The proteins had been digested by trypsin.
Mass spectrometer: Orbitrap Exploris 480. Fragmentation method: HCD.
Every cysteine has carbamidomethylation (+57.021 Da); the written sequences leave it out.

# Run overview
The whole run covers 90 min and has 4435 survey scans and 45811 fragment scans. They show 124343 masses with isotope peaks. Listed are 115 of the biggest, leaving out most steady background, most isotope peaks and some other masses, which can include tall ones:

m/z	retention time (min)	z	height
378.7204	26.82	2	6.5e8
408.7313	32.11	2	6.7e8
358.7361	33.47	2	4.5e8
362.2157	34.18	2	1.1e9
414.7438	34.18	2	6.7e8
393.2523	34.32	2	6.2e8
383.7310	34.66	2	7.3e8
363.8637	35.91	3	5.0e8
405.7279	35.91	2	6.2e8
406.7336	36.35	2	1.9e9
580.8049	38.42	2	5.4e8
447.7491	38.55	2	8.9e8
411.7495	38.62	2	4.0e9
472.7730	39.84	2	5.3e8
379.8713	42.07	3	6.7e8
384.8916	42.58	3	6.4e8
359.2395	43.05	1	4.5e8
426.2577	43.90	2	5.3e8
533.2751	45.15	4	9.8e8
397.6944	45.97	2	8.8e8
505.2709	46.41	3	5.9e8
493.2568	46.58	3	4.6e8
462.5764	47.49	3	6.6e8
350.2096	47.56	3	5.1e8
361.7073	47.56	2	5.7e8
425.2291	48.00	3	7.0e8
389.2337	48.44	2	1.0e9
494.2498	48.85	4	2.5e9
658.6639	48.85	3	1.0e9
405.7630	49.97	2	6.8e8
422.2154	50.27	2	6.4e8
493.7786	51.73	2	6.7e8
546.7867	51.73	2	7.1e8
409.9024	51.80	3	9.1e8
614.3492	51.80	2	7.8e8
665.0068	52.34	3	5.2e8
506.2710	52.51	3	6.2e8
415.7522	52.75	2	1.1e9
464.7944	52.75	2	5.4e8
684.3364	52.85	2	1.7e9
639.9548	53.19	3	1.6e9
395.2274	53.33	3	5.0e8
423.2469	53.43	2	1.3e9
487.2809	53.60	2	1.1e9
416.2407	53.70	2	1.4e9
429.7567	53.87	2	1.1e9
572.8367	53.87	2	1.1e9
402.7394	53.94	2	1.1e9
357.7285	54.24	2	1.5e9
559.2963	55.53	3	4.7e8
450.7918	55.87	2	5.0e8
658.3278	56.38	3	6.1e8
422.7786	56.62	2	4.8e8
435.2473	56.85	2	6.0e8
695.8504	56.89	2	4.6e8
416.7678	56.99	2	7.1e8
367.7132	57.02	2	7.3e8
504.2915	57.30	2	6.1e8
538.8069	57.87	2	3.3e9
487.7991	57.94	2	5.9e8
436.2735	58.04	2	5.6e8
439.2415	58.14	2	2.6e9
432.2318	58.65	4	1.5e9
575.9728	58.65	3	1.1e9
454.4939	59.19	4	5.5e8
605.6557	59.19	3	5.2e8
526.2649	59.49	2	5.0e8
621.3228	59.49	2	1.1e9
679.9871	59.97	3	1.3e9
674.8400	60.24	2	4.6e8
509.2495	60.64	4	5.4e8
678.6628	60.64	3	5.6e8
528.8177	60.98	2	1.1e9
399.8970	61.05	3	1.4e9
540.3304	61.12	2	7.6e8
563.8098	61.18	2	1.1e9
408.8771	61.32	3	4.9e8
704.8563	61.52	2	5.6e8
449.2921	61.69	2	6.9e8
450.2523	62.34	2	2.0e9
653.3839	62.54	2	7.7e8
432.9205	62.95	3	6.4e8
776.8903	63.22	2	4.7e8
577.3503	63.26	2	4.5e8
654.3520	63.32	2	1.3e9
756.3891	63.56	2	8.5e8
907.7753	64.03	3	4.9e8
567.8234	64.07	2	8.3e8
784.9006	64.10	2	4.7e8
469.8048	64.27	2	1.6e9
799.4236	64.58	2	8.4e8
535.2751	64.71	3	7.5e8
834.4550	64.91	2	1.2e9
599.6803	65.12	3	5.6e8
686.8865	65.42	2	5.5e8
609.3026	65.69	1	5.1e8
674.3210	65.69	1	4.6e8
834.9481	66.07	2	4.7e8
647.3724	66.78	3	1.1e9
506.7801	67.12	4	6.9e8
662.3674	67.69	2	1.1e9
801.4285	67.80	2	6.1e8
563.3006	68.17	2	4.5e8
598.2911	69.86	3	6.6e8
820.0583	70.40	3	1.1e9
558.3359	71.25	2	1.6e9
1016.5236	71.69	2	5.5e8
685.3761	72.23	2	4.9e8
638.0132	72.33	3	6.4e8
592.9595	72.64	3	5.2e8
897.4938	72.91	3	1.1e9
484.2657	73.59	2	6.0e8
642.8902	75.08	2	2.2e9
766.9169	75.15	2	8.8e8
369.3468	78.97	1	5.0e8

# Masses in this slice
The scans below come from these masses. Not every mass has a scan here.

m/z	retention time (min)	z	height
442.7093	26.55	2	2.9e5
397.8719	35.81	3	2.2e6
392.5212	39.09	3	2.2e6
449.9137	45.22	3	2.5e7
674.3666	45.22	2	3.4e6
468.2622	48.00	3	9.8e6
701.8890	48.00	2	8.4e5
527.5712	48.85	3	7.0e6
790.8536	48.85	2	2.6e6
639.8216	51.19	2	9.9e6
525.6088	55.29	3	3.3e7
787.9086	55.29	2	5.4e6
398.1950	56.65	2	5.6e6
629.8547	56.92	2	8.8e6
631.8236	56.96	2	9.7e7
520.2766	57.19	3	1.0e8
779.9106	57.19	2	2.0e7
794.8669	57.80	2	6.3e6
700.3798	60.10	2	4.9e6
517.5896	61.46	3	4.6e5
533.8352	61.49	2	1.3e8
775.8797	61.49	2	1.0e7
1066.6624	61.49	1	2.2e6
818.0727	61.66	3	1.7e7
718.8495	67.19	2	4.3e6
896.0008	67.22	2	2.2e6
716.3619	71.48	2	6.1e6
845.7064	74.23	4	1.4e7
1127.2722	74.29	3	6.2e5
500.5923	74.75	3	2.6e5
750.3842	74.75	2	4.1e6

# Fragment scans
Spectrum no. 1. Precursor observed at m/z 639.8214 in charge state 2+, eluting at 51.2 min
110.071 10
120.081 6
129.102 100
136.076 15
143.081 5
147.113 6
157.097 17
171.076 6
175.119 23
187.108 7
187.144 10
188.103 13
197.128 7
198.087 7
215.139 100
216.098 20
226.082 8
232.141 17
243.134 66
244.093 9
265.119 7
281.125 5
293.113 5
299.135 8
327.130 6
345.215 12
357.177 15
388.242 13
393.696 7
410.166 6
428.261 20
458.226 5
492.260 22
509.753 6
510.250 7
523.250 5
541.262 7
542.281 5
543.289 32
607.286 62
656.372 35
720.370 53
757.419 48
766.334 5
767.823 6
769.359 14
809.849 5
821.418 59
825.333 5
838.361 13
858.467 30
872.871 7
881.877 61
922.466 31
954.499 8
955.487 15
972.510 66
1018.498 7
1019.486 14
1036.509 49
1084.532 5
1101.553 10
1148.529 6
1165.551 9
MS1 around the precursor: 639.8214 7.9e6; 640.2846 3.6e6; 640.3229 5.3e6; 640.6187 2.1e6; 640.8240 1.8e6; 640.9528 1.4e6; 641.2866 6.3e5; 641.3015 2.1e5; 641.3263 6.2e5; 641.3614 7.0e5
Call: LENTTIDM[Oxidation]LGR [near certain, 99%]
Explained peaks:
- 175.119: y1 +R
- 232.141: y2 +G
- 492.260: y4 +M[Oxidation]L
- 607.286: y5 +D
- 720.370: y6 +I
- 821.418: y7 +T
- 922.466: y8 +T
- 1036.509: y9 +N
- 1165.551: y10 +E
- 243.134: b2 +LE
- 357.177: b3 +N
- 458.226: b4 +T
- 428.261: y4-CH4SO
- 543.289: y5-CH4SO
- 656.372: y6-CH4SO
- 757.419: y7-CH4SO
- 858.467: y8-CH4SO
- 972.510: y9-CH4SO
- 1018.498: y9-H2O
- 1019.486: y9-NH3
- 509.753: y9-H2O^2
- 510.250: y9-NH3^2
- 1101.553: y10-CH4SO
- 1148.529: y10-NH3
- 541.262: b5-H2O
- 215.139: a2
- 188.103: int NT-CO
- 198.087: int NT-H2O
- 216.098: int NT
- 226.082: int EN-H2O
- 244.093: int EN

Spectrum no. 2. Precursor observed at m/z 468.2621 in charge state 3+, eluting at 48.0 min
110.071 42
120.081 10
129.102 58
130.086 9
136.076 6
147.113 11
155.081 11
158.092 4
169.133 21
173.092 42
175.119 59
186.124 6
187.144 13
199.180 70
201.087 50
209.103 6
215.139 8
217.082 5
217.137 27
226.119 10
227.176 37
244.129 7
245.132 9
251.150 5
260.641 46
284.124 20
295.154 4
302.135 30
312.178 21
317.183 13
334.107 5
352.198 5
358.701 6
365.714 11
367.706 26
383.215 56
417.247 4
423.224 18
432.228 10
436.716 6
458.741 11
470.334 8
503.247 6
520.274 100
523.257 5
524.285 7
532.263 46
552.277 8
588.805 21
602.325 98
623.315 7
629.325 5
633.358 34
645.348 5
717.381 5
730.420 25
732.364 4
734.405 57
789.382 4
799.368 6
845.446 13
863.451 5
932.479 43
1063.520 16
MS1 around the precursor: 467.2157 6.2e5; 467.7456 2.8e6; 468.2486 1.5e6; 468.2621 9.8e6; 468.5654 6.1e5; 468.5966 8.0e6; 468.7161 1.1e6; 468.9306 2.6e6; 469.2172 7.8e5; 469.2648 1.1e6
Call: ILIMSDKPQTTR [near certain, 99%]
Explained peaks:
- 175.119: y1 +R
- 602.325: y5
- 730.420: y6 +K
- 365.714: y6^2
- 845.446: y7 +D
- 423.224: y7^2
- 932.479: y8 +S
- 1063.520: y9 +M
- 532.263: y9^2
- 588.805: y10^2 +I
- 645.348: y11^2 +L
- 227.176: b2 +IL
- 158.092: y1-NH3
- 523.257: y9-H2O^2
- 199.180: a2
- 334.107: int MSD

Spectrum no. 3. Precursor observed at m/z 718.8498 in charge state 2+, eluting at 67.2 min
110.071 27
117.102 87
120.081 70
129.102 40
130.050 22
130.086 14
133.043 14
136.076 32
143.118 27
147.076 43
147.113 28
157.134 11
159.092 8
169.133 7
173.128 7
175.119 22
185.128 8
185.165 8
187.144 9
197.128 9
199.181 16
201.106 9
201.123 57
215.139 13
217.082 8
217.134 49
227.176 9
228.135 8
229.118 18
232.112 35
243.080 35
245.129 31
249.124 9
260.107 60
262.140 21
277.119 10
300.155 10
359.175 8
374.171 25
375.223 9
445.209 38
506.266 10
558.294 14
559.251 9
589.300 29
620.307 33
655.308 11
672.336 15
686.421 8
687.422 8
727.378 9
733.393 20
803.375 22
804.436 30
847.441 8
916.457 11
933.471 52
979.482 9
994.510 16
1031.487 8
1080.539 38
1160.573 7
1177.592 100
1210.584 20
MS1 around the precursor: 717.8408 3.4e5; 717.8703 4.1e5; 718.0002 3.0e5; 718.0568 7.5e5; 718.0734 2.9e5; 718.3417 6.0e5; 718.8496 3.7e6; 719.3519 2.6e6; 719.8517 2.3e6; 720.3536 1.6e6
Call: VCPFEAINMIDK [near certain, 99%]
Explained peaks:
- 147.113: y1 +K
- 262.140: y2 +D
- 375.223: y3 +I
- 506.266: y4 +M
- 620.307: y5 +N
- 733.393: y6 +I
- 804.436: y7 +A
- 933.471: y8 +E
- 1080.539: y9 +F
- 1177.592: y10 +P
- 589.300: y10^2
- 260.107: b2 +VC
- 129.102: y1-H2O
- 130.086: y1-NH3
- 1160.573: y10-NH3
- 232.112: a2
- 359.175: int INM
- 374.171: int PFE
- 445.209: int PFEA
- 558.294: int PFEAI
- 672.336: int PFEAIN
- 120.081: Imm-F
- 133.043: Imm-C(cam)

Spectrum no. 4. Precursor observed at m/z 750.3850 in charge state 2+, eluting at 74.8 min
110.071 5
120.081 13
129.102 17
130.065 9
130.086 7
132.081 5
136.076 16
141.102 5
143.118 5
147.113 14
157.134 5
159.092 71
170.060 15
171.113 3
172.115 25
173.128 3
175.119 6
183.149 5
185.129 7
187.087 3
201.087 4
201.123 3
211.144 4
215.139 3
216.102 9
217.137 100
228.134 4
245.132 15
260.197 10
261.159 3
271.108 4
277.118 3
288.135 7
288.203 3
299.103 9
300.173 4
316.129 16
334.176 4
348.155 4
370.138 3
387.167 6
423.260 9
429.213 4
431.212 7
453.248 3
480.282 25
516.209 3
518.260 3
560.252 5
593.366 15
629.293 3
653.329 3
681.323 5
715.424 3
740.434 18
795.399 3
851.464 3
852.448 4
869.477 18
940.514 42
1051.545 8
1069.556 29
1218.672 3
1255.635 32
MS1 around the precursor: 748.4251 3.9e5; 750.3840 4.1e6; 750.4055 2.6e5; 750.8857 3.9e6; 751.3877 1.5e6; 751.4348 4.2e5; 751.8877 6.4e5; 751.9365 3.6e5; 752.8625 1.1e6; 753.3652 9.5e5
Call: MIWEAEFLGYLK [near certain, 99%]
Explained peaks:
- 147.113: y1 +K
- 260.197: y2 +L
- 423.260: y3 +Y
- 480.282: y4 +G
- 593.366: y5 +L
- 740.434: y6 +F
- 869.477: y7 +E
- 940.514: y8 +A
- 1069.556: y9 +E
- 1255.635: y10 +W
- 245.132: b2 +MI
- 431.212: b3 +W
- 560.252: b4 +E
- 129.102: y1-H2O
- 130.086: y1-NH3
- 851.464: y7-H2O
- 852.448: y7-NH3
- 1051.545: y9-H2O
- 217.137: a2
- 143.118: int LG-CO
- 171.113: int LG
- 201.087: int EA
- 261.159: int FL
- 277.118: int EF
- 288.135: int WE-CO
- 300.173: int IW
- 316.129: int WE
- 334.176: int LGY
- 348.155: int AEF
- 387.167: int WEA
- 429.213: int IWE
- 516.209: int WEAE
- 120.081: Imm-F
- 136.076: Imm-Y
- 159.092: Imm-W

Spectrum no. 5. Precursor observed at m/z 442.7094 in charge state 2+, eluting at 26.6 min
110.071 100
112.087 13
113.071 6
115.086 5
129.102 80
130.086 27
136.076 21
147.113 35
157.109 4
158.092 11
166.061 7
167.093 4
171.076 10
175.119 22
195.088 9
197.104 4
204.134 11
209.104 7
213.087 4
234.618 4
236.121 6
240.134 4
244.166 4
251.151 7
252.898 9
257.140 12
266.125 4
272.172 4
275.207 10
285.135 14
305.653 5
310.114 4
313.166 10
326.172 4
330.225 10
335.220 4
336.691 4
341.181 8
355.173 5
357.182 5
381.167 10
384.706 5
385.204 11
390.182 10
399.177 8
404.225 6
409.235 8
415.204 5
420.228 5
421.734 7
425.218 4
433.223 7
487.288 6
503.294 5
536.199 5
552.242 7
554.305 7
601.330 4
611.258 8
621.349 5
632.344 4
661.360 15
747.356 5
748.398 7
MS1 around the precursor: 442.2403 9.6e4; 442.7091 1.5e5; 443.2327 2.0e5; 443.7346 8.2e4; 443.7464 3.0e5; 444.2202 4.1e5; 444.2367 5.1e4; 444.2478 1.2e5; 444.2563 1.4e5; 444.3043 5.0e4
Call: HGDIEEGK [near certain, 99%]
Explained peaks:
- 147.113: y1 +K
- 204.134: y2 +G
- 747.356: y7
- 195.088: b2 +HG
- 310.114: b3 +D
- 552.242: b5 +IE
- 129.102: y1-H2O
- 130.086: y1-NH3
- 167.093: a2
- 110.071: Imm-H

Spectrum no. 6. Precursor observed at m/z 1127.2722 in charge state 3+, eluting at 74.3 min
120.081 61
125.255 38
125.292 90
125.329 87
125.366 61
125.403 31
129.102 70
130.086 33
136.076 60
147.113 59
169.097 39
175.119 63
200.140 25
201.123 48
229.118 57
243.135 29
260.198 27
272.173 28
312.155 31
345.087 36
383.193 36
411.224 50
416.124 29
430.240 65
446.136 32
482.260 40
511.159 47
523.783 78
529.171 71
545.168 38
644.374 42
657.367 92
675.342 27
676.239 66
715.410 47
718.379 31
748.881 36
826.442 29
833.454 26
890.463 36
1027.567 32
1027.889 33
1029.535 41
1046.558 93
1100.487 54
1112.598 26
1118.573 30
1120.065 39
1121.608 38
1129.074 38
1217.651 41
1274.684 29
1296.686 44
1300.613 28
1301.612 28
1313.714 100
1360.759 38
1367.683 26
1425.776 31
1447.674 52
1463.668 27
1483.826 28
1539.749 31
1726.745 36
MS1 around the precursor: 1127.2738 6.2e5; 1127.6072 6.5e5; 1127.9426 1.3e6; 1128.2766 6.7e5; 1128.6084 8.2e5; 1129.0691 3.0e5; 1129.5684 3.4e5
Call: IGETIYRLGMTNFLTSVGLPAVPQMVYRPR [very likely, 90%]
Explained peaks:
- 175.119: y1 +R
- 272.173: y2 +P
- 411.224: y6^2
- 1046.558: y8 +PQ
- 523.783: y8^2
- 1313.714: y11 +PAV
- 657.367: y11^2
- 1483.826: y13 +GL
- 1217.651: y22^2
- 833.454: b7
- 675.342: b12^2
- 748.881: b13^2 +F
- 1029.535: y8-NH3
- 1296.686: y11-NH3
- 383.193: b4-H2O
- 890.463: b16-H2O^2
- 1121.608: prec-NH3^3
- 120.081: Imm-F
- 136.076: Imm-Y

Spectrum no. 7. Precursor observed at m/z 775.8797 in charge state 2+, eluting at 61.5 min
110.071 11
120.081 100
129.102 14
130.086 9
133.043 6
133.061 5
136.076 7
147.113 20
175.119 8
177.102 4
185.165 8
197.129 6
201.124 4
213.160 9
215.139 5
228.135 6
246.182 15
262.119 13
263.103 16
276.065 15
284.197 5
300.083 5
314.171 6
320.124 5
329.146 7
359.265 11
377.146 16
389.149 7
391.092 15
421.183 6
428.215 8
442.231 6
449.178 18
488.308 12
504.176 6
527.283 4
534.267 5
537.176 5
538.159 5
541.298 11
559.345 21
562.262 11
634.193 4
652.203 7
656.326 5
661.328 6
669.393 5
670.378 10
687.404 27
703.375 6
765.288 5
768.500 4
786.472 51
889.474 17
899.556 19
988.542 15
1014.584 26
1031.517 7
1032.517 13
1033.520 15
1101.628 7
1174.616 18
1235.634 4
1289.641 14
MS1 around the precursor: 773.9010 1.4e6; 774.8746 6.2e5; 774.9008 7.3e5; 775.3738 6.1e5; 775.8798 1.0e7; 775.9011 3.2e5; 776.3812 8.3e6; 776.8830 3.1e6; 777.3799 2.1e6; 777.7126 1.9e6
Call: GGFDCDIVQAEIVK [near certain, 99%]
Explained peaks:
- 147.113: y1 +K
- 246.182: y2 +V
- 359.265: y3 +I
- 488.308: y4 +E
- 559.345: y5 +A
- 687.404: y6 +Q
- 786.472: y7 +V
- 899.556: y8 +I
- 1014.584: y9 +D
- 1174.616: y10 +C
- 1289.641: y11 +D
- 262.119: b3 +GGF
- 377.146: b4 +D
- 537.176: b5 +C
- 652.203: b6 +D
- 765.288: b7 +I
- 129.102: y1-H2O
- 130.086: y1-NH3
- 669.393: y6-H2O
- 670.378: y6-NH3
- 634.193: b6-H2O
- 185.165: int IV-CO
- 213.160: int IV
- 228.135: int VQ
- 263.103: int FD
- 276.065: int DC
- 314.171: int AEI
- 320.124: int GFD
- 329.146: int QAE
- 389.149: int CDI
- 391.092: int DCD
- 428.215: int VQAE
- 442.231: int QAEI
- 504.176: int DCDI
- 538.159: int FDCD
- 120.081: Imm-F
- 133.043: Imm-C(cam)

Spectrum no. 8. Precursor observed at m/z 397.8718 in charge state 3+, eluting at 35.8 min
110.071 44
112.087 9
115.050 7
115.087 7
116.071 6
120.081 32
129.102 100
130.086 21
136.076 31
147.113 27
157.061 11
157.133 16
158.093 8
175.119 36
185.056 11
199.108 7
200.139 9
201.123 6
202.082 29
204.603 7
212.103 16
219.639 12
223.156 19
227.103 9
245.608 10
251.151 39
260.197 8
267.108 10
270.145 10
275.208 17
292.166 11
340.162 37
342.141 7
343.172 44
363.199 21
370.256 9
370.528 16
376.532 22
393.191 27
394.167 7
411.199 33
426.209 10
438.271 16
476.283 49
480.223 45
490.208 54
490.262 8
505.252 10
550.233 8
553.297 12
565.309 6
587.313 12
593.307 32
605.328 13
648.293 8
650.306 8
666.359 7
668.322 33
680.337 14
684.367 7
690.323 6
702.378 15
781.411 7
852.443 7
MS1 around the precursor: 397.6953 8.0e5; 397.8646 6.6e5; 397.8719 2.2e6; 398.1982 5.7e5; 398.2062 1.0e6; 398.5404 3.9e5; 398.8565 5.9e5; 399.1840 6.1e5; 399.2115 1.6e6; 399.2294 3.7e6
Call: PNQALDDYKK [near certain, 99%]
Explained peaks:
- 147.113: y1 +K
- 275.208: y2 +K
- 438.271: y3 +Y
- 219.639: y3^2
- 553.297: y4 +D
- 668.322: y5 +D
- 781.411: y6 +L
- 852.443: y7 +A
- 212.103: b2 +PN
- 340.162: b3 +Q
- 411.199: b4 +A
- 129.102: y1-H2O
- 130.086: y1-NH3
- 393.191: b4-H2O
- 136.076: Imm-Y

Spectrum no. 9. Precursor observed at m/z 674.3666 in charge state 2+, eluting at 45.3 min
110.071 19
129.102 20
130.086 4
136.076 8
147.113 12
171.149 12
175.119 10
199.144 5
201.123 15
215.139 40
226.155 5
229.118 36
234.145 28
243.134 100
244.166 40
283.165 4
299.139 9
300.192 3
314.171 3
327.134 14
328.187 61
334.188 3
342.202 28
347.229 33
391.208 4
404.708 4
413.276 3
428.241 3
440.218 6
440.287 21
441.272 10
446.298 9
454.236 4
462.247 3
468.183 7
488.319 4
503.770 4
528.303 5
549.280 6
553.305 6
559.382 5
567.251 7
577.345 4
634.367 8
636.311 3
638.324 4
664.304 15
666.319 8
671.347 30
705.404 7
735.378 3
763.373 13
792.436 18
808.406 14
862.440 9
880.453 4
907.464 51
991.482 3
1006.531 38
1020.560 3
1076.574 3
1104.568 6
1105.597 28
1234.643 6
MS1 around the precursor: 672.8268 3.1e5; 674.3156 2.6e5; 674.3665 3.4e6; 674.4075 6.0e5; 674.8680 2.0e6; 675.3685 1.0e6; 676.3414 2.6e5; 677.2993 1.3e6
Call: IEVVDSAGHPVPK [near certain, 99%]
Explained peaks:
- 147.113: y1 +K
- 244.166: y2 +P
- 440.287: y4 +PV
- 577.345: y5 +H
- 634.367: y6 +G
- 705.404: y7 +A
- 792.436: y8 +S
- 907.464: y9 +D
- 454.236: y9^2
- 1006.531: y10 +V
- 503.770: y10^2
- 1105.597: y11 +V
- 553.305: y11^2
- 1234.643: y12 +E
- 243.134: b2 +IE
- 342.202: b3 +V
- 441.272: b4 +V
- 1104.568: b11
- 129.102: y1-H2O
- 130.086: y1-NH3
- 226.155: y2-H2O
- 215.139: a2
- 413.276: a4
- 1076.574: a11
- 171.149: int VV-CO
- 199.144: int VV
- 201.123: int EV-CO
- 229.118: int EV
- 314.171: int VVD
- 328.187: int EVV
- 334.188: int HPV
- 391.208: int GHPV
- 110.071: Imm-H

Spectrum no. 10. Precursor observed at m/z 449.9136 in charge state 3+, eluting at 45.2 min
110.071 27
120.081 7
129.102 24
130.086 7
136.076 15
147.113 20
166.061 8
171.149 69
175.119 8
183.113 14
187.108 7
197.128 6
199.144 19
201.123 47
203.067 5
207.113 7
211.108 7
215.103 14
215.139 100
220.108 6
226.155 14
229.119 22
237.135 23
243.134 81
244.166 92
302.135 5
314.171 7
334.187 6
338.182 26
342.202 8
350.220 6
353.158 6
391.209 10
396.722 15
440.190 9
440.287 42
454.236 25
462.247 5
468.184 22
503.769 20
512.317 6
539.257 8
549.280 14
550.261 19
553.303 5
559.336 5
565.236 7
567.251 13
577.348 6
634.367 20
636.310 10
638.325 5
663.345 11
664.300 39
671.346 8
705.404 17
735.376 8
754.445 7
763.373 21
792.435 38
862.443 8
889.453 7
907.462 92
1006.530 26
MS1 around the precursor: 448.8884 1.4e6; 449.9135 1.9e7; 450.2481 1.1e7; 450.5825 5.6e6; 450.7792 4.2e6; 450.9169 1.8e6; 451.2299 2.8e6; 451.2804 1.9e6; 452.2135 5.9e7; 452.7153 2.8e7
Same neutral mass as scan 9, in a different charge state and at about the same time. Recurring here: scan 9's y6, y7, y8, y9, y9^2, y10, y10^2 and y11^2.
Call: IEVVDSAGHPVPK [near certain, 99%]
Explained peaks:
- 147.113: y1 +K
- 244.166: y2 +P
- 440.287: y4 +PV
- 577.348: y5 +H
- 634.367: y6 +G
- 705.404: y7 +A
- 792.435: y8 +S
- 396.722: y8^2
- 907.462: y9 +D
- 454.236: y9^2
- 1006.530: y10 +V
- 503.769: y10^2
- 553.303: y11^2 +V
- 243.134: b2 +IE
- 342.202: b3 +V
- 129.102: y1-H2O
- 130.086: y1-NH3
- 226.155: y2-H2O
- 889.453: y9-H2O
- 215.139: a2
- 171.149: int VV-CO
- 187.108: int VD-CO
- 197.128: int PV
- 199.144: int VV
- 201.123: int EV-CO
- 203.067: int DS
- 211.108: int EV-H2O
- 215.103: int VD
- 229.119: int EV
- 302.135: int VDS
- 314.171: int VVD
- 334.187: int HPV
- 353.158: int SAGH
- 391.209: int GHPV
- 110.071: Imm-H

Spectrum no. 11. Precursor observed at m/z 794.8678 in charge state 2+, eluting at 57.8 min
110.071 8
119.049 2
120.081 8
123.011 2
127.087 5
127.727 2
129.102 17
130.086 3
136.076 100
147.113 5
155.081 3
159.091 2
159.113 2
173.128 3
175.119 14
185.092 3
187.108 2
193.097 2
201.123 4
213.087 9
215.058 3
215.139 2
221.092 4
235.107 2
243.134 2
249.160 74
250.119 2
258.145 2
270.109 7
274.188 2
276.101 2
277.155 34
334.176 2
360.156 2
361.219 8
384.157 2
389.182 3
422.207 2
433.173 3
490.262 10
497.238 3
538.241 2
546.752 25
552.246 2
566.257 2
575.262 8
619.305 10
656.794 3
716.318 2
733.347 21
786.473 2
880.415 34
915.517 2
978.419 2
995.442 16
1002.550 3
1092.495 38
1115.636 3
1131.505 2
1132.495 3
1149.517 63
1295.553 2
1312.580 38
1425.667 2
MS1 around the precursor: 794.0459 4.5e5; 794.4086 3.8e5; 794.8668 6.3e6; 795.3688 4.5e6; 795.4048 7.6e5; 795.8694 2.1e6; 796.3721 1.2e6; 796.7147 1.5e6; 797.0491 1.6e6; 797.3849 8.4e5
Call: YLYGPDFNEESVR [near certain, 99%]
Explained peaks:
- 175.119: y1 +R
- 274.188: y2 +V
- 361.219: y3 +S
- 490.262: y4 +E
- 619.305: y5 +E
- 733.347: y6 +N
- 880.415: y7 +F
- 995.442: y8 +D
- 1092.495: y9 +P
- 546.752: y9^2
- 1149.517: y10 +G
- 575.262: y10^2
- 1312.580: y11 +Y
- 656.794: y11^2
- 1425.667: y12 +L
- 277.155: b2 +YL
- 497.238: b4 +YG
- 716.318: y6-NH3
- 978.419: y8-NH3
- 538.241: y9-NH3^2
- 1131.505: y10-H2O
- 1132.495: y10-NH3
- 566.257: y10-H2O^2
- 1295.553: y11-NH3
- 422.207: b3-H2O
- 249.160: a2
- 127.087: int GP-CO
- 155.081: int GP
- 159.113: int SV-CO
- 185.092: int PD-CO
- 187.108: int SV
- 193.097: int YG-CO
- 213.087: int PD
- 221.092: int YG
- 270.109: int GPD
- 334.176: int LYG
- 360.156: int PDF
- 433.173: int YGPD
- 120.081: Imm-F
- 136.076: Imm-Y

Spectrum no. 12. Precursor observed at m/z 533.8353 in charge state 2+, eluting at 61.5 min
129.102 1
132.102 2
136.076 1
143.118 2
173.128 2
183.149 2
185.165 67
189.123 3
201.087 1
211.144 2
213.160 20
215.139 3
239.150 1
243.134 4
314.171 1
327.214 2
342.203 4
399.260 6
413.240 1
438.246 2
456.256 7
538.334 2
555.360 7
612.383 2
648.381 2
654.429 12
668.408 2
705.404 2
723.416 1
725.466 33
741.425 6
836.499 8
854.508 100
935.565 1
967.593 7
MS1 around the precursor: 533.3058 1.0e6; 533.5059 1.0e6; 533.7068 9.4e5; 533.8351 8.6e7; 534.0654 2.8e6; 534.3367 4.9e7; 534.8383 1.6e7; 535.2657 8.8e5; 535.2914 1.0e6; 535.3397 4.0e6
Call: VIEAVRPLGI [near certain, 99%]
Explained peaks:
- 132.102: y1 +I
- 189.123: y2 +G
- 399.260: y4 +PL
- 555.360: y5 +R
- 654.429: y6 +V
- 725.466: y7 +A
- 854.508: y8 +E
- 967.593: y9 +I
- 213.160: b2 +VI
- 342.203: b3 +E
- 413.240: b4 +A
- 668.408: b6 +VR
- 935.565: b9 +PLG
- 538.334: y5-NH3
- 836.499: y8-H2O
- 185.165: a2
- 183.149: int PL-CO
- 201.087: int EA
- 211.144: int PL
- 215.139: int IE-CO
- 243.134: int IE
- 314.171: int IEA
- 327.214: int AVR
- 456.256: int EAVR

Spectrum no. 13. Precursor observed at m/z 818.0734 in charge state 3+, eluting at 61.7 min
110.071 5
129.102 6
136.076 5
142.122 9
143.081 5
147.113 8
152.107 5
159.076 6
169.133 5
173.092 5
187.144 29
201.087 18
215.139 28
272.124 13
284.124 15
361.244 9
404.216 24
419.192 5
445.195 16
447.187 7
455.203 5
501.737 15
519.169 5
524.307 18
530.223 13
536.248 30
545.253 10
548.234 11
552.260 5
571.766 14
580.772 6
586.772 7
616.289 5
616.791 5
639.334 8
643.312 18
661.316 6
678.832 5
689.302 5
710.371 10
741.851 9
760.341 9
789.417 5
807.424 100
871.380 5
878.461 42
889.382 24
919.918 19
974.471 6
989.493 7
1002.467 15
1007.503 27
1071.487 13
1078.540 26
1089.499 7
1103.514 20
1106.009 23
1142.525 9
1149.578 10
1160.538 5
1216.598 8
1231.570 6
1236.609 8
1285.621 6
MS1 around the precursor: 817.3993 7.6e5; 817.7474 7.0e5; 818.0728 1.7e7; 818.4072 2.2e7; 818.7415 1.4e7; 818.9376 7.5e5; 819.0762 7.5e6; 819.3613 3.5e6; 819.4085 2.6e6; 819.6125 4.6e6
Call: LTPGYHSFAELSAAEAPADYTIK [near certain, 99%]
Explained peaks:
- 147.113: y1 +K
- 361.244: y3 +TI
- 524.307: y4 +Y
- 639.334: y5 +D
- 710.371: y6 +A
- 807.424: y7 +P
- 404.216: y7^2
- 878.461: y8 +A
- 1007.503: y9 +E
- 1078.540: y10 +A
- 1149.578: y11 +A
- 1236.609: y12 +S
- 215.139: b2 +LT
- 974.471: b9
- 1103.514: b10 +E
- 552.260: b10^2
- 1216.598: b11 +L
- 129.102: y1-H2O
- 789.417: y7-H2O
- 989.493: y9-H2O
- 1285.621: b12-H2O
- 643.312: b12-H2O^2
- 678.832: b13-H2O^2
- 187.144: a2
- 143.081: int AA
- 159.076: int SA
- 173.092: int AE-CO
- 201.087: int AE
- 272.124: int AAE
- 284.124: int PAD
- 419.192: int TPGY
- 447.187: int PADY
- 455.203: int PGYH
- 548.234: int PADYT
- 661.316: int PADYTI
- 689.302: int PGYHSF
- 110.071: Imm-H
- 136.076: Imm-Y

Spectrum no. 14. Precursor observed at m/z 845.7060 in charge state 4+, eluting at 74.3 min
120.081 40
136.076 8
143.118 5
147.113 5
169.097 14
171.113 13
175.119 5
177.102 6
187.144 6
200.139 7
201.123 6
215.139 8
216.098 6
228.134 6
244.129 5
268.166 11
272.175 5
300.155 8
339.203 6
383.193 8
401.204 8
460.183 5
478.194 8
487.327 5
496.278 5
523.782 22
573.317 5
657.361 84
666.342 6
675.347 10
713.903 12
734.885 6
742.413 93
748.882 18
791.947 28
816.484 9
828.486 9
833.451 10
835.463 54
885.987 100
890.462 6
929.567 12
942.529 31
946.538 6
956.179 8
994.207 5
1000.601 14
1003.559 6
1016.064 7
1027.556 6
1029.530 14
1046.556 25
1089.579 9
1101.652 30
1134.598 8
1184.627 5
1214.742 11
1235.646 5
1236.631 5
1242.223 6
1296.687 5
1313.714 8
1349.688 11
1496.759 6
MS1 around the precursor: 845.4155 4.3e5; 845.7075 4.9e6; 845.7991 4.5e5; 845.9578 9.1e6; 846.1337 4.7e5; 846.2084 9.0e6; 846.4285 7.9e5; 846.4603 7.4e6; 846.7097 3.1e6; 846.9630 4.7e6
Same neutral mass as scan 6, at another charge and at about the same time. The peaks in common include that scan's b12^2, b13^2, y1, y2, y8, y8^2, y11 and y11^2.
Call: IGETIYRLGMTNFLTSVGLPAVPQMVYRPR [near certain, 99%]
Explained peaks:
- 175.119: y1 +R
- 272.175: y2 +P
- 1046.556: y8
- 523.782: y8^2
- 573.317: y9^2 +V
- 1313.714: y11 +PA
- 657.361: y11^2
- 713.903: y12^2 +L
- 742.413: y13^2 +G
- 791.947: y14^2 +V
- 835.463: y15^2 +S
- 885.987: y16^2 +T
- 942.529: y17^2 +L
- 1016.064: y18^2 +F
- 956.179: y25^3
- 1027.556: y27^3 +TI
- 1089.579: y29^3 +GE
- 171.113: b2 +IG
- 300.155: b3 +E
- 401.204: b4 +T
- 833.451: b7 +IYR
- 946.538: b8 +L
- 1003.559: b9 +G
- 1134.598: b10 +M
- 1235.646: b11 +T
- 1349.688: b12 +N
- 675.347: b12^2
- 1496.759: b13 +F
- 748.882: b13^2
- 1029.530: y8-NH3
- 1296.687: y11-NH3
- 383.193: b4-H2O
- 496.278: b5-H2O
- 666.342: b12-H2O^2
- 890.462: b16-H2O^2
- 143.118: a2
- 169.097: int PA
- 187.144: int TI-CO
- 215.139: int TI
- 216.098: int TN
- 244.129: int SVG
- 268.166: int GLP
- 339.203: int GLPA
- 120.081: Imm-F
- 136.076: Imm-Y

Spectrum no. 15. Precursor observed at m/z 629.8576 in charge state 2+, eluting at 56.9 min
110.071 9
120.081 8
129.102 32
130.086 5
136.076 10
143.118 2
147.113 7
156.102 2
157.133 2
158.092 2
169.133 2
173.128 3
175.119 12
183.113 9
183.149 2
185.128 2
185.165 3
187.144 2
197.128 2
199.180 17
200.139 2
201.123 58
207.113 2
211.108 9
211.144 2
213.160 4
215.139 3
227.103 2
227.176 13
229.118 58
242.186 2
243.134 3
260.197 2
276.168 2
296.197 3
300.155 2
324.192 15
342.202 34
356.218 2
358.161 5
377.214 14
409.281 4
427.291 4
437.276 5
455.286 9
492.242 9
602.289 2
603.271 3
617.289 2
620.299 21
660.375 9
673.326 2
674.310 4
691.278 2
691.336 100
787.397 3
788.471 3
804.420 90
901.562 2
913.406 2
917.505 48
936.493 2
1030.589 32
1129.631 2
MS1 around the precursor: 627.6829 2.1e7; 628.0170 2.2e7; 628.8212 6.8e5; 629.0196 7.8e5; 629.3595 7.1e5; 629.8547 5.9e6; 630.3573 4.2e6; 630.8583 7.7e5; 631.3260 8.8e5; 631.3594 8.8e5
Call: EVLLIAQDTTR [very likely, 90%]
Explained peaks:
- 175.119: y1 +R
- 276.168: y2 +T
- 377.214: y3 +T
- 492.242: y4 +D
- 620.299: y5 +Q
- 691.336: y6 +A
- 804.420: y7 +I
- 917.505: y8 +L
- 1030.589: y9 +L
- 229.118: b2 +EV
- 342.202: b3 +L
- 455.286: b4 +L
- 158.092: y1-NH3
- 602.289: y5-H2O
- 603.271: y5-NH3
- 673.326: y6-H2O
- 674.310: y6-NH3
- 787.397: y7-NH3
- 211.108: b2-H2O
- 324.192: b3-H2O
- 437.276: b4-H2O
- 201.123: a2
- 427.291: a4
- 157.133: int IA-CO
- 185.128: int IA
- 185.165: int VL-CO
- 199.180: int LL-CO
- 213.160: int VL
- 227.176: int LL

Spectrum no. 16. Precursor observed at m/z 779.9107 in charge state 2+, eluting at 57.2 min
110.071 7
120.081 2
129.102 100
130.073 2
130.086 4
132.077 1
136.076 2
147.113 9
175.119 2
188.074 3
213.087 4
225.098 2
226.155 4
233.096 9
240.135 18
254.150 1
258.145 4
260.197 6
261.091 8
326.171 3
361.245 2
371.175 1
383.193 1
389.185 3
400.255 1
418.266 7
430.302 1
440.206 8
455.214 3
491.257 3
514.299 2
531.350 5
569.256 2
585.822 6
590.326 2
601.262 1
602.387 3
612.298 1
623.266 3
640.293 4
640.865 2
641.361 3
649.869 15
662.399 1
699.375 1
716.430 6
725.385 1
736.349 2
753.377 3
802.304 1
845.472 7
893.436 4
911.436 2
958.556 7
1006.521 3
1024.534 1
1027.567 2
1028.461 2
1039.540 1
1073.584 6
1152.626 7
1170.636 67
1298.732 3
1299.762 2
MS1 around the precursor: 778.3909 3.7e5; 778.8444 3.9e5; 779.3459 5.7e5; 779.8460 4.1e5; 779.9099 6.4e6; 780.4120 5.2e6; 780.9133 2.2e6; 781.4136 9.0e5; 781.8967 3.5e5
Call: MEKPDIENALGTIK [near certain, 99%]
Explained peaks:
- 147.113: y1 +K
- 260.197: y2 +I
- 361.245: y3 +T
- 418.266: y4 +G
- 531.350: y5 +L
- 602.387: y6 +A
- 716.430: y7 +N
- 845.472: y8 +E
- 958.556: y9 +I
- 1073.584: y10 +D
- 1170.636: y11 +P
- 585.822: y11^2
- 1298.732: y12 +K
- 649.869: y12^2
- 261.091: b2 +ME
- 389.185: b3 +K
- 601.262: b5 +PD
- 129.102: y1-H2O
- 130.086: y1-NH3
- 400.255: y4-H2O
- 1152.626: y11-H2O
- 640.865: y12-H2O^2
- 641.361: y12-NH3^2
- 371.175: b3-H2O
- 233.096: a2
- 213.087: int PD
- 226.155: int KP
- 240.135: int EK-H2O
- 258.145: int EK
- 326.171: int PDI
- 455.214: int PDIE
- 569.256: int PDIEN
- 640.293: int PDIENA

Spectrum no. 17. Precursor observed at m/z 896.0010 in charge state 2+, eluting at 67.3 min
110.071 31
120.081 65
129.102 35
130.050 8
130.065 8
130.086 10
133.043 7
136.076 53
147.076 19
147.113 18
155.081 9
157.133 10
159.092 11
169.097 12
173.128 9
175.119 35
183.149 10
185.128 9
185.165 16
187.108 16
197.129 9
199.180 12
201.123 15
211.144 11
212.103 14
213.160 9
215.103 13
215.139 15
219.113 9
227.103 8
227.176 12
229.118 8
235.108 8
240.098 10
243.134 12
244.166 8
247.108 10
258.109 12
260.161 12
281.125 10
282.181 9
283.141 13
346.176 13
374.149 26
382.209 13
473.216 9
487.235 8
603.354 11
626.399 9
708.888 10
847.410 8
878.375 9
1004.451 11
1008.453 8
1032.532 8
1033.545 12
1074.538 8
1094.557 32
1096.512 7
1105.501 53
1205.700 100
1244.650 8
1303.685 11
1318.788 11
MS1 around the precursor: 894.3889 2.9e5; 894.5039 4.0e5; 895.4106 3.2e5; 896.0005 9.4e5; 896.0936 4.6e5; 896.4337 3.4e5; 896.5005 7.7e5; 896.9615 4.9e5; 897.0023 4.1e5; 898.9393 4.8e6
Call: VNCVLPGPINTPLLQR [likely, 75%]
Explained peaks:
- 175.119: y1 +R
- 626.399: y5
- 1205.700: y11
- 603.354: y11^2
- 1318.788: y12 +L
- 374.149: b3 +VNC
- 473.216: b4 +V
- 1244.650: b12-H2O
- 382.209: int GPIN
- 487.235: int NCVL
- 133.043: Imm-C(cam)

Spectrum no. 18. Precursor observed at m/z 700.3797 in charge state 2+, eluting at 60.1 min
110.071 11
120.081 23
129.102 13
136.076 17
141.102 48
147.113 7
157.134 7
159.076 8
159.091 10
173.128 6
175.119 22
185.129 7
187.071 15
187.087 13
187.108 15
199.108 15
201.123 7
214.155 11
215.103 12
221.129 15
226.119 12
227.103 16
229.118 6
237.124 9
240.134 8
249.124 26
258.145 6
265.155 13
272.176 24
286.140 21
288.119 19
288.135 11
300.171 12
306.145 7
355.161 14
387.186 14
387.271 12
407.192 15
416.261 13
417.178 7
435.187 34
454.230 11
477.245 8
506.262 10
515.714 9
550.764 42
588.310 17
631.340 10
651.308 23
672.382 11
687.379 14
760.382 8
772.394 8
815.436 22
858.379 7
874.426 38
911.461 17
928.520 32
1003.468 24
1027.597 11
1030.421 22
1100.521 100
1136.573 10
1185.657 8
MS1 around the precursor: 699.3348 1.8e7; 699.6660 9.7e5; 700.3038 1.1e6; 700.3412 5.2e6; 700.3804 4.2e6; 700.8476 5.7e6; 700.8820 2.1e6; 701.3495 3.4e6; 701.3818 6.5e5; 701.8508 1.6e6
Call: no peptide assigned
Part of the spectrum fits: LWPENEEDVLR (2+), giving y1 175.119, b2 300.171, y3 387.271, y5 631.340, y6 760.382, y7 874.426, y8 1003.468, y9 1100.521

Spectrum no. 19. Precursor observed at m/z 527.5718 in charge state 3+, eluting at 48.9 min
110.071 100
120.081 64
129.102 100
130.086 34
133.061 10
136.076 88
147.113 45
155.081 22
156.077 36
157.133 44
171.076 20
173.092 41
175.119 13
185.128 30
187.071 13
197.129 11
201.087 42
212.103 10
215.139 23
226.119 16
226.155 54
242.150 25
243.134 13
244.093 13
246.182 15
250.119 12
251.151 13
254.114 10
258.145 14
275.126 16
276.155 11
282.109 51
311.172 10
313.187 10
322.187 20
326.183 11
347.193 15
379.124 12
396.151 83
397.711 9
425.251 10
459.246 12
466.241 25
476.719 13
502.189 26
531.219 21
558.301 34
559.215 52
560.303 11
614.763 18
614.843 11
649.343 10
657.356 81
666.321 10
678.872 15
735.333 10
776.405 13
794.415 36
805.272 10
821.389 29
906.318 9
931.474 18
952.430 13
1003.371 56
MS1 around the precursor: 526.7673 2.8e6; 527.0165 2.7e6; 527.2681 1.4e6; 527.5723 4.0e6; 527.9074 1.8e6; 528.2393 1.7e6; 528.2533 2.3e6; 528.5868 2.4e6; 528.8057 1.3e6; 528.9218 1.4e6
Call: AEIEGEMGDSHVGLH [very likely, 95%]
Explained peaks:
- 156.077: y1 +H
- 326.183: y3 +GL
- 425.251: y4 +V
- 649.343: y6 +SH
- 821.389: y8 +GD
- 952.430: y9 +M
- 476.719: y9^2
- 201.087: b2 +AE
- 251.151: y2-H2O
- 173.092: a2
- 110.071: Imm-H

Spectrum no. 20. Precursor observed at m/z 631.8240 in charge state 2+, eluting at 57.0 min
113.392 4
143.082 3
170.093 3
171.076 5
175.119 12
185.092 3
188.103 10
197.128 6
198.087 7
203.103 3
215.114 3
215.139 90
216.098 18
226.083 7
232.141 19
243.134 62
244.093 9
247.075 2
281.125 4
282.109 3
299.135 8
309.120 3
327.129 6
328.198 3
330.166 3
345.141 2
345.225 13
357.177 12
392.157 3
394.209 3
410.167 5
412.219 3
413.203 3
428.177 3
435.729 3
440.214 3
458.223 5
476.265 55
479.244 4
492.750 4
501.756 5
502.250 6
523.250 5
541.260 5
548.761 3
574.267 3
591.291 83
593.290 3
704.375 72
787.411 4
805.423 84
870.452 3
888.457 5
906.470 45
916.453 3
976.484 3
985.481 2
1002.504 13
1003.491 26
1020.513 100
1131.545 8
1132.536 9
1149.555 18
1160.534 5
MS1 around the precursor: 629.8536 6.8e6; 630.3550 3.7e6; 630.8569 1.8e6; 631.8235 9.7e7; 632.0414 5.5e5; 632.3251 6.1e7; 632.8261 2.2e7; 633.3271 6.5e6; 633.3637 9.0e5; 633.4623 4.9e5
Compared with scan 1, the neutral mass is about 15.99 Da lighter. The peaks in common include scan 1's b2, b3, b4, y1 and y2. Moved by the same mass: scan 1's y4 to 476.265, y5 to 591.291, y6 to 704.375, y7 to 805.423, y8 to 906.470.
Call: LENTTIDMLGR [near certain, 99%]
Explained peaks:
- 175.119: y1 +R
- 232.141: y2 +G
- 345.225: y3 +L
- 476.265: y4 +M
- 591.291: y5 +D
- 704.375: y6 +I
- 805.423: y7 +T
- 906.470: y8 +T
- 1020.513: y9 +N
- 1149.555: y10 +E
- 243.134: b2 +LE
- 357.177: b3 +N
- 458.223: b4 +T
- 215.114: y2-NH3
- 328.198: y3-NH3
- 574.267: y5-NH3
- 787.411: y7-H2O
- 394.209: y7-H2O^2
- 888.457: y8-H2O
- 1002.504: y9-H2O
- 1003.491: y9-NH3
- 501.756: y9-H2O^2
- 502.250: y9-NH3^2
- 1131.545: y10-H2O
- 1132.536: y10-NH3
- 440.214: b4-H2O
- 541.260: b5-H2O
- 215.139: a2
- 185.092: int TT-H2O
- 188.103: int NT-CO
- 198.087: int NT-H2O
- 203.103: int TT
- 216.098: int NT
- 226.083: int EN-H2O
- 244.093: int EN
- 247.075: int DM
- 327.129: int ENT-H2O
- 330.166: int TID
- 345.141: int ENT

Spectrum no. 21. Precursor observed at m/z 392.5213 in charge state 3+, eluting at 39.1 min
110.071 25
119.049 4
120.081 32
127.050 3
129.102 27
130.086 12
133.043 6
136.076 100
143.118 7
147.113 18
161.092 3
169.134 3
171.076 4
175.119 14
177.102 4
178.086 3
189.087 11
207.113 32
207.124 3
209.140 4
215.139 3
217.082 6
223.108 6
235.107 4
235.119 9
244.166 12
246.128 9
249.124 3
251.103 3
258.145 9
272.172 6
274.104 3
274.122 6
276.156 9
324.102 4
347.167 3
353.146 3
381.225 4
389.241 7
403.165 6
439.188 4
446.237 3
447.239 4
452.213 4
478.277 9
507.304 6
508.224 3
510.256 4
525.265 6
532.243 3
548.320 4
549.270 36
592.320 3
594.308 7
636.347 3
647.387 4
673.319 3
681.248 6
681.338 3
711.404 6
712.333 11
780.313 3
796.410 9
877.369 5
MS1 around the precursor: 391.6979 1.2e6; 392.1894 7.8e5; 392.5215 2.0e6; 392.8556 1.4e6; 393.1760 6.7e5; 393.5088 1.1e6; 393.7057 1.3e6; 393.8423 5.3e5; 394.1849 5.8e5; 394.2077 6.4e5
Call: YSEGFNPHPK [very likely, 95%]
Explained peaks:
- 147.113: y1 +K
- 244.166: y2 +P
- 381.225: y3 +H
- 478.277: y4 +P
- 592.320: y5 +N
- 796.410: y7 +GF
- 251.103: b2 +YS
- 129.102: y1-H2O
- 130.086: y1-NH3
- 681.248: b6-NH3
- 223.108: a2
- 189.087: int SE-CO
- 207.124: int PH-CO
- 217.082: int SE
- 235.119: int PH
- 274.104: int SEG
- 110.071: Imm-H
- 120.081: Imm-F
- 136.076: Imm-Y

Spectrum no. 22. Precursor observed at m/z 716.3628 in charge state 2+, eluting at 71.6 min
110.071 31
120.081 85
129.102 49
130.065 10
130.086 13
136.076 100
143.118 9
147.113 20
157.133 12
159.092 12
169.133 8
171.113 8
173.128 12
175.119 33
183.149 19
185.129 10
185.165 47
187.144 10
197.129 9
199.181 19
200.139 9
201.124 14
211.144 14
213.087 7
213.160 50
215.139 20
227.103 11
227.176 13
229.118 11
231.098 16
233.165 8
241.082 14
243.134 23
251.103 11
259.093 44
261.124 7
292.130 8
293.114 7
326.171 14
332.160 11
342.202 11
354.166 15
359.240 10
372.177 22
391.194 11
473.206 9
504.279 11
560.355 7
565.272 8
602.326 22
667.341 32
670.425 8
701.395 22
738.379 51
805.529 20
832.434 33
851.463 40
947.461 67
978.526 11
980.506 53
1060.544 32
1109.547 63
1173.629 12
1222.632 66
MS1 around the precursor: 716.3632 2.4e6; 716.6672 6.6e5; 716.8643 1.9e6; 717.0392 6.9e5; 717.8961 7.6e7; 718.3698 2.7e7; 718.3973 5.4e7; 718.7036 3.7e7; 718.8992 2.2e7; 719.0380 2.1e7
Call: EELLDMVQDIAR [near certain, 99%]
Explained peaks:
- 175.119: y1 +R
- 359.240: y3 +IA
- 602.326: y5 +QD
- 701.395: y6 +V
- 832.434: y7 +M
- 947.461: y8 +D
- 1060.544: y9 +L
- 1173.629: y10 +L
- 259.093: b2 +EE
- 372.177: b3 +L
- 241.082: b2-H2O
- 354.166: b3-H2O
- 231.098: a2
- 342.202: int LLD

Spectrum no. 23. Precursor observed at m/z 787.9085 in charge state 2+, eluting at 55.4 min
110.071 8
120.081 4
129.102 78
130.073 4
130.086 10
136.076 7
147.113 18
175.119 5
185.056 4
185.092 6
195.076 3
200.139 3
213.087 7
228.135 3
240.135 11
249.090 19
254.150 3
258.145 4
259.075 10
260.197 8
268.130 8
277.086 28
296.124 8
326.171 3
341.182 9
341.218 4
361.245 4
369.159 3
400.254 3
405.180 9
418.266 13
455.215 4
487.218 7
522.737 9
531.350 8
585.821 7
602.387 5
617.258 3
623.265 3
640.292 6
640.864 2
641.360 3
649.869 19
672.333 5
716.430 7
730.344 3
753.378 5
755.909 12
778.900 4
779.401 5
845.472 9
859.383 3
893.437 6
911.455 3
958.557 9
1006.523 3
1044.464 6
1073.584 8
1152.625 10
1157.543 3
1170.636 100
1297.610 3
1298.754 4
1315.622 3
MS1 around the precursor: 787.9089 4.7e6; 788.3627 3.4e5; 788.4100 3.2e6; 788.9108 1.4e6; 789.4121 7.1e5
Against scan 16, this peptide measures about 16.00 Da heavier. Recurring here: scan 16's y6, y7, y8, y9, y10, y11, y11^2 and y12^2. Shifted by that mass: that scan's b2 to 277.086, b3 to 405.180, b5 to 617.258.
Call: M[Oxidation]EKPDIENALGTIK [near certain, 99%]
Explained peaks:
- 147.113: y1 +K
- 260.197: y2 +I
- 361.245: y3 +T
- 418.266: y4 +G
- 531.350: y5 +L
- 602.387: y6 +A
- 716.430: y7 +N
- 845.472: y8 +E
- 958.557: y9 +I
- 1073.584: y10 +D
- 1170.636: y11 +P
- 585.821: y11^2
- 649.869: y12^2 +K
- 277.086: b2 +M[Oxidation]E
- 405.180: b3 +K
- 617.258: b5 +PD
- 730.344: b6 +I
- 859.383: b7 +E
- 487.218: b8^2 +N
- 1044.464: b9 +A
- 522.737: b9^2
- 1157.543: b10 +L
- 1315.622: b12 +GT
- 129.102: y1-H2O
- 130.086: y1-NH3
- 400.254: y4-H2O
- 1152.625: y11-H2O
- 640.864: y12-H2O^2
- 641.360: y12-NH3^2
- 213.087: b2-CH4SO
- 259.075: b2-H2O
- 341.182: b3-CH4SO
- 1297.610: b12-H2O
- 249.090: a2
- 755.909: prec-CH4SO^2
- 778.900: prec-H2O^2
- 779.401: prec-NH3^2
- 240.135: int EK-H2O
- 258.145: int EK
- 326.171: int PDI
- 455.215: int PDIE
- 640.292: int PDIENA

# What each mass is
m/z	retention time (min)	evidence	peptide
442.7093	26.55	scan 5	HGDIEEGK
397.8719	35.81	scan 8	PNQALDDYKK
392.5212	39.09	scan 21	YSEGFNPHPK
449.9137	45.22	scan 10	IEVVDSAGHPVPK
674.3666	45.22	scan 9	IEVVDSAGHPVPK
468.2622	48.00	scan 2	ILIMSDKPQTTR
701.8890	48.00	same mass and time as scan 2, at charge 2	ILIMSDKPQTTR
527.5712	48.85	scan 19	AEIEGEMGDSHVGLH
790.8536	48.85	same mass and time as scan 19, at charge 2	AEIEGEMGDSHVGLH
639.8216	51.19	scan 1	LENTTIDM[Oxidation]LGR
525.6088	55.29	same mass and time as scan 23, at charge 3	M[Oxidation]EKPDIENALGTIK
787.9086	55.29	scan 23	M[Oxidation]EKPDIENALGTIK
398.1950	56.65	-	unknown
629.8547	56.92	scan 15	EVLLIAQDTTR
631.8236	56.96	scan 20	LENTTIDMLGR
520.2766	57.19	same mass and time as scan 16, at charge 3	MEKPDIENALGTIK
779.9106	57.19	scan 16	MEKPDIENALGTIK
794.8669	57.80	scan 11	YLYGPDFNEESVR
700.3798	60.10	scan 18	unknown
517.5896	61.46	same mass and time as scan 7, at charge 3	GGFDCDIVQAEIVK
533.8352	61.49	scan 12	VIEAVRPLGI
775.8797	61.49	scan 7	GGFDCDIVQAEIVK
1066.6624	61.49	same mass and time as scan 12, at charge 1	VIEAVRPLGI
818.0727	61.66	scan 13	LTPGYHSFAELSAAEAPADYTIK
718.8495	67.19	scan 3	VCPFEAINMIDK
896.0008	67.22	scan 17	VNCVLPGPINTPLLQR (uncertain)
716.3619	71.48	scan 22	EELLDMVQDIAR
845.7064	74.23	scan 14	IGETIYRLGMTNFLTSVGLPAVPQMVYRPR
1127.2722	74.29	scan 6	IGETIYRLGMTNFLTSVGLPAVPQMVYRPR
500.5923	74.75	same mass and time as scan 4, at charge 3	MIWEAEFLGYLK
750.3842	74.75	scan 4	MIWEAEFLGYLK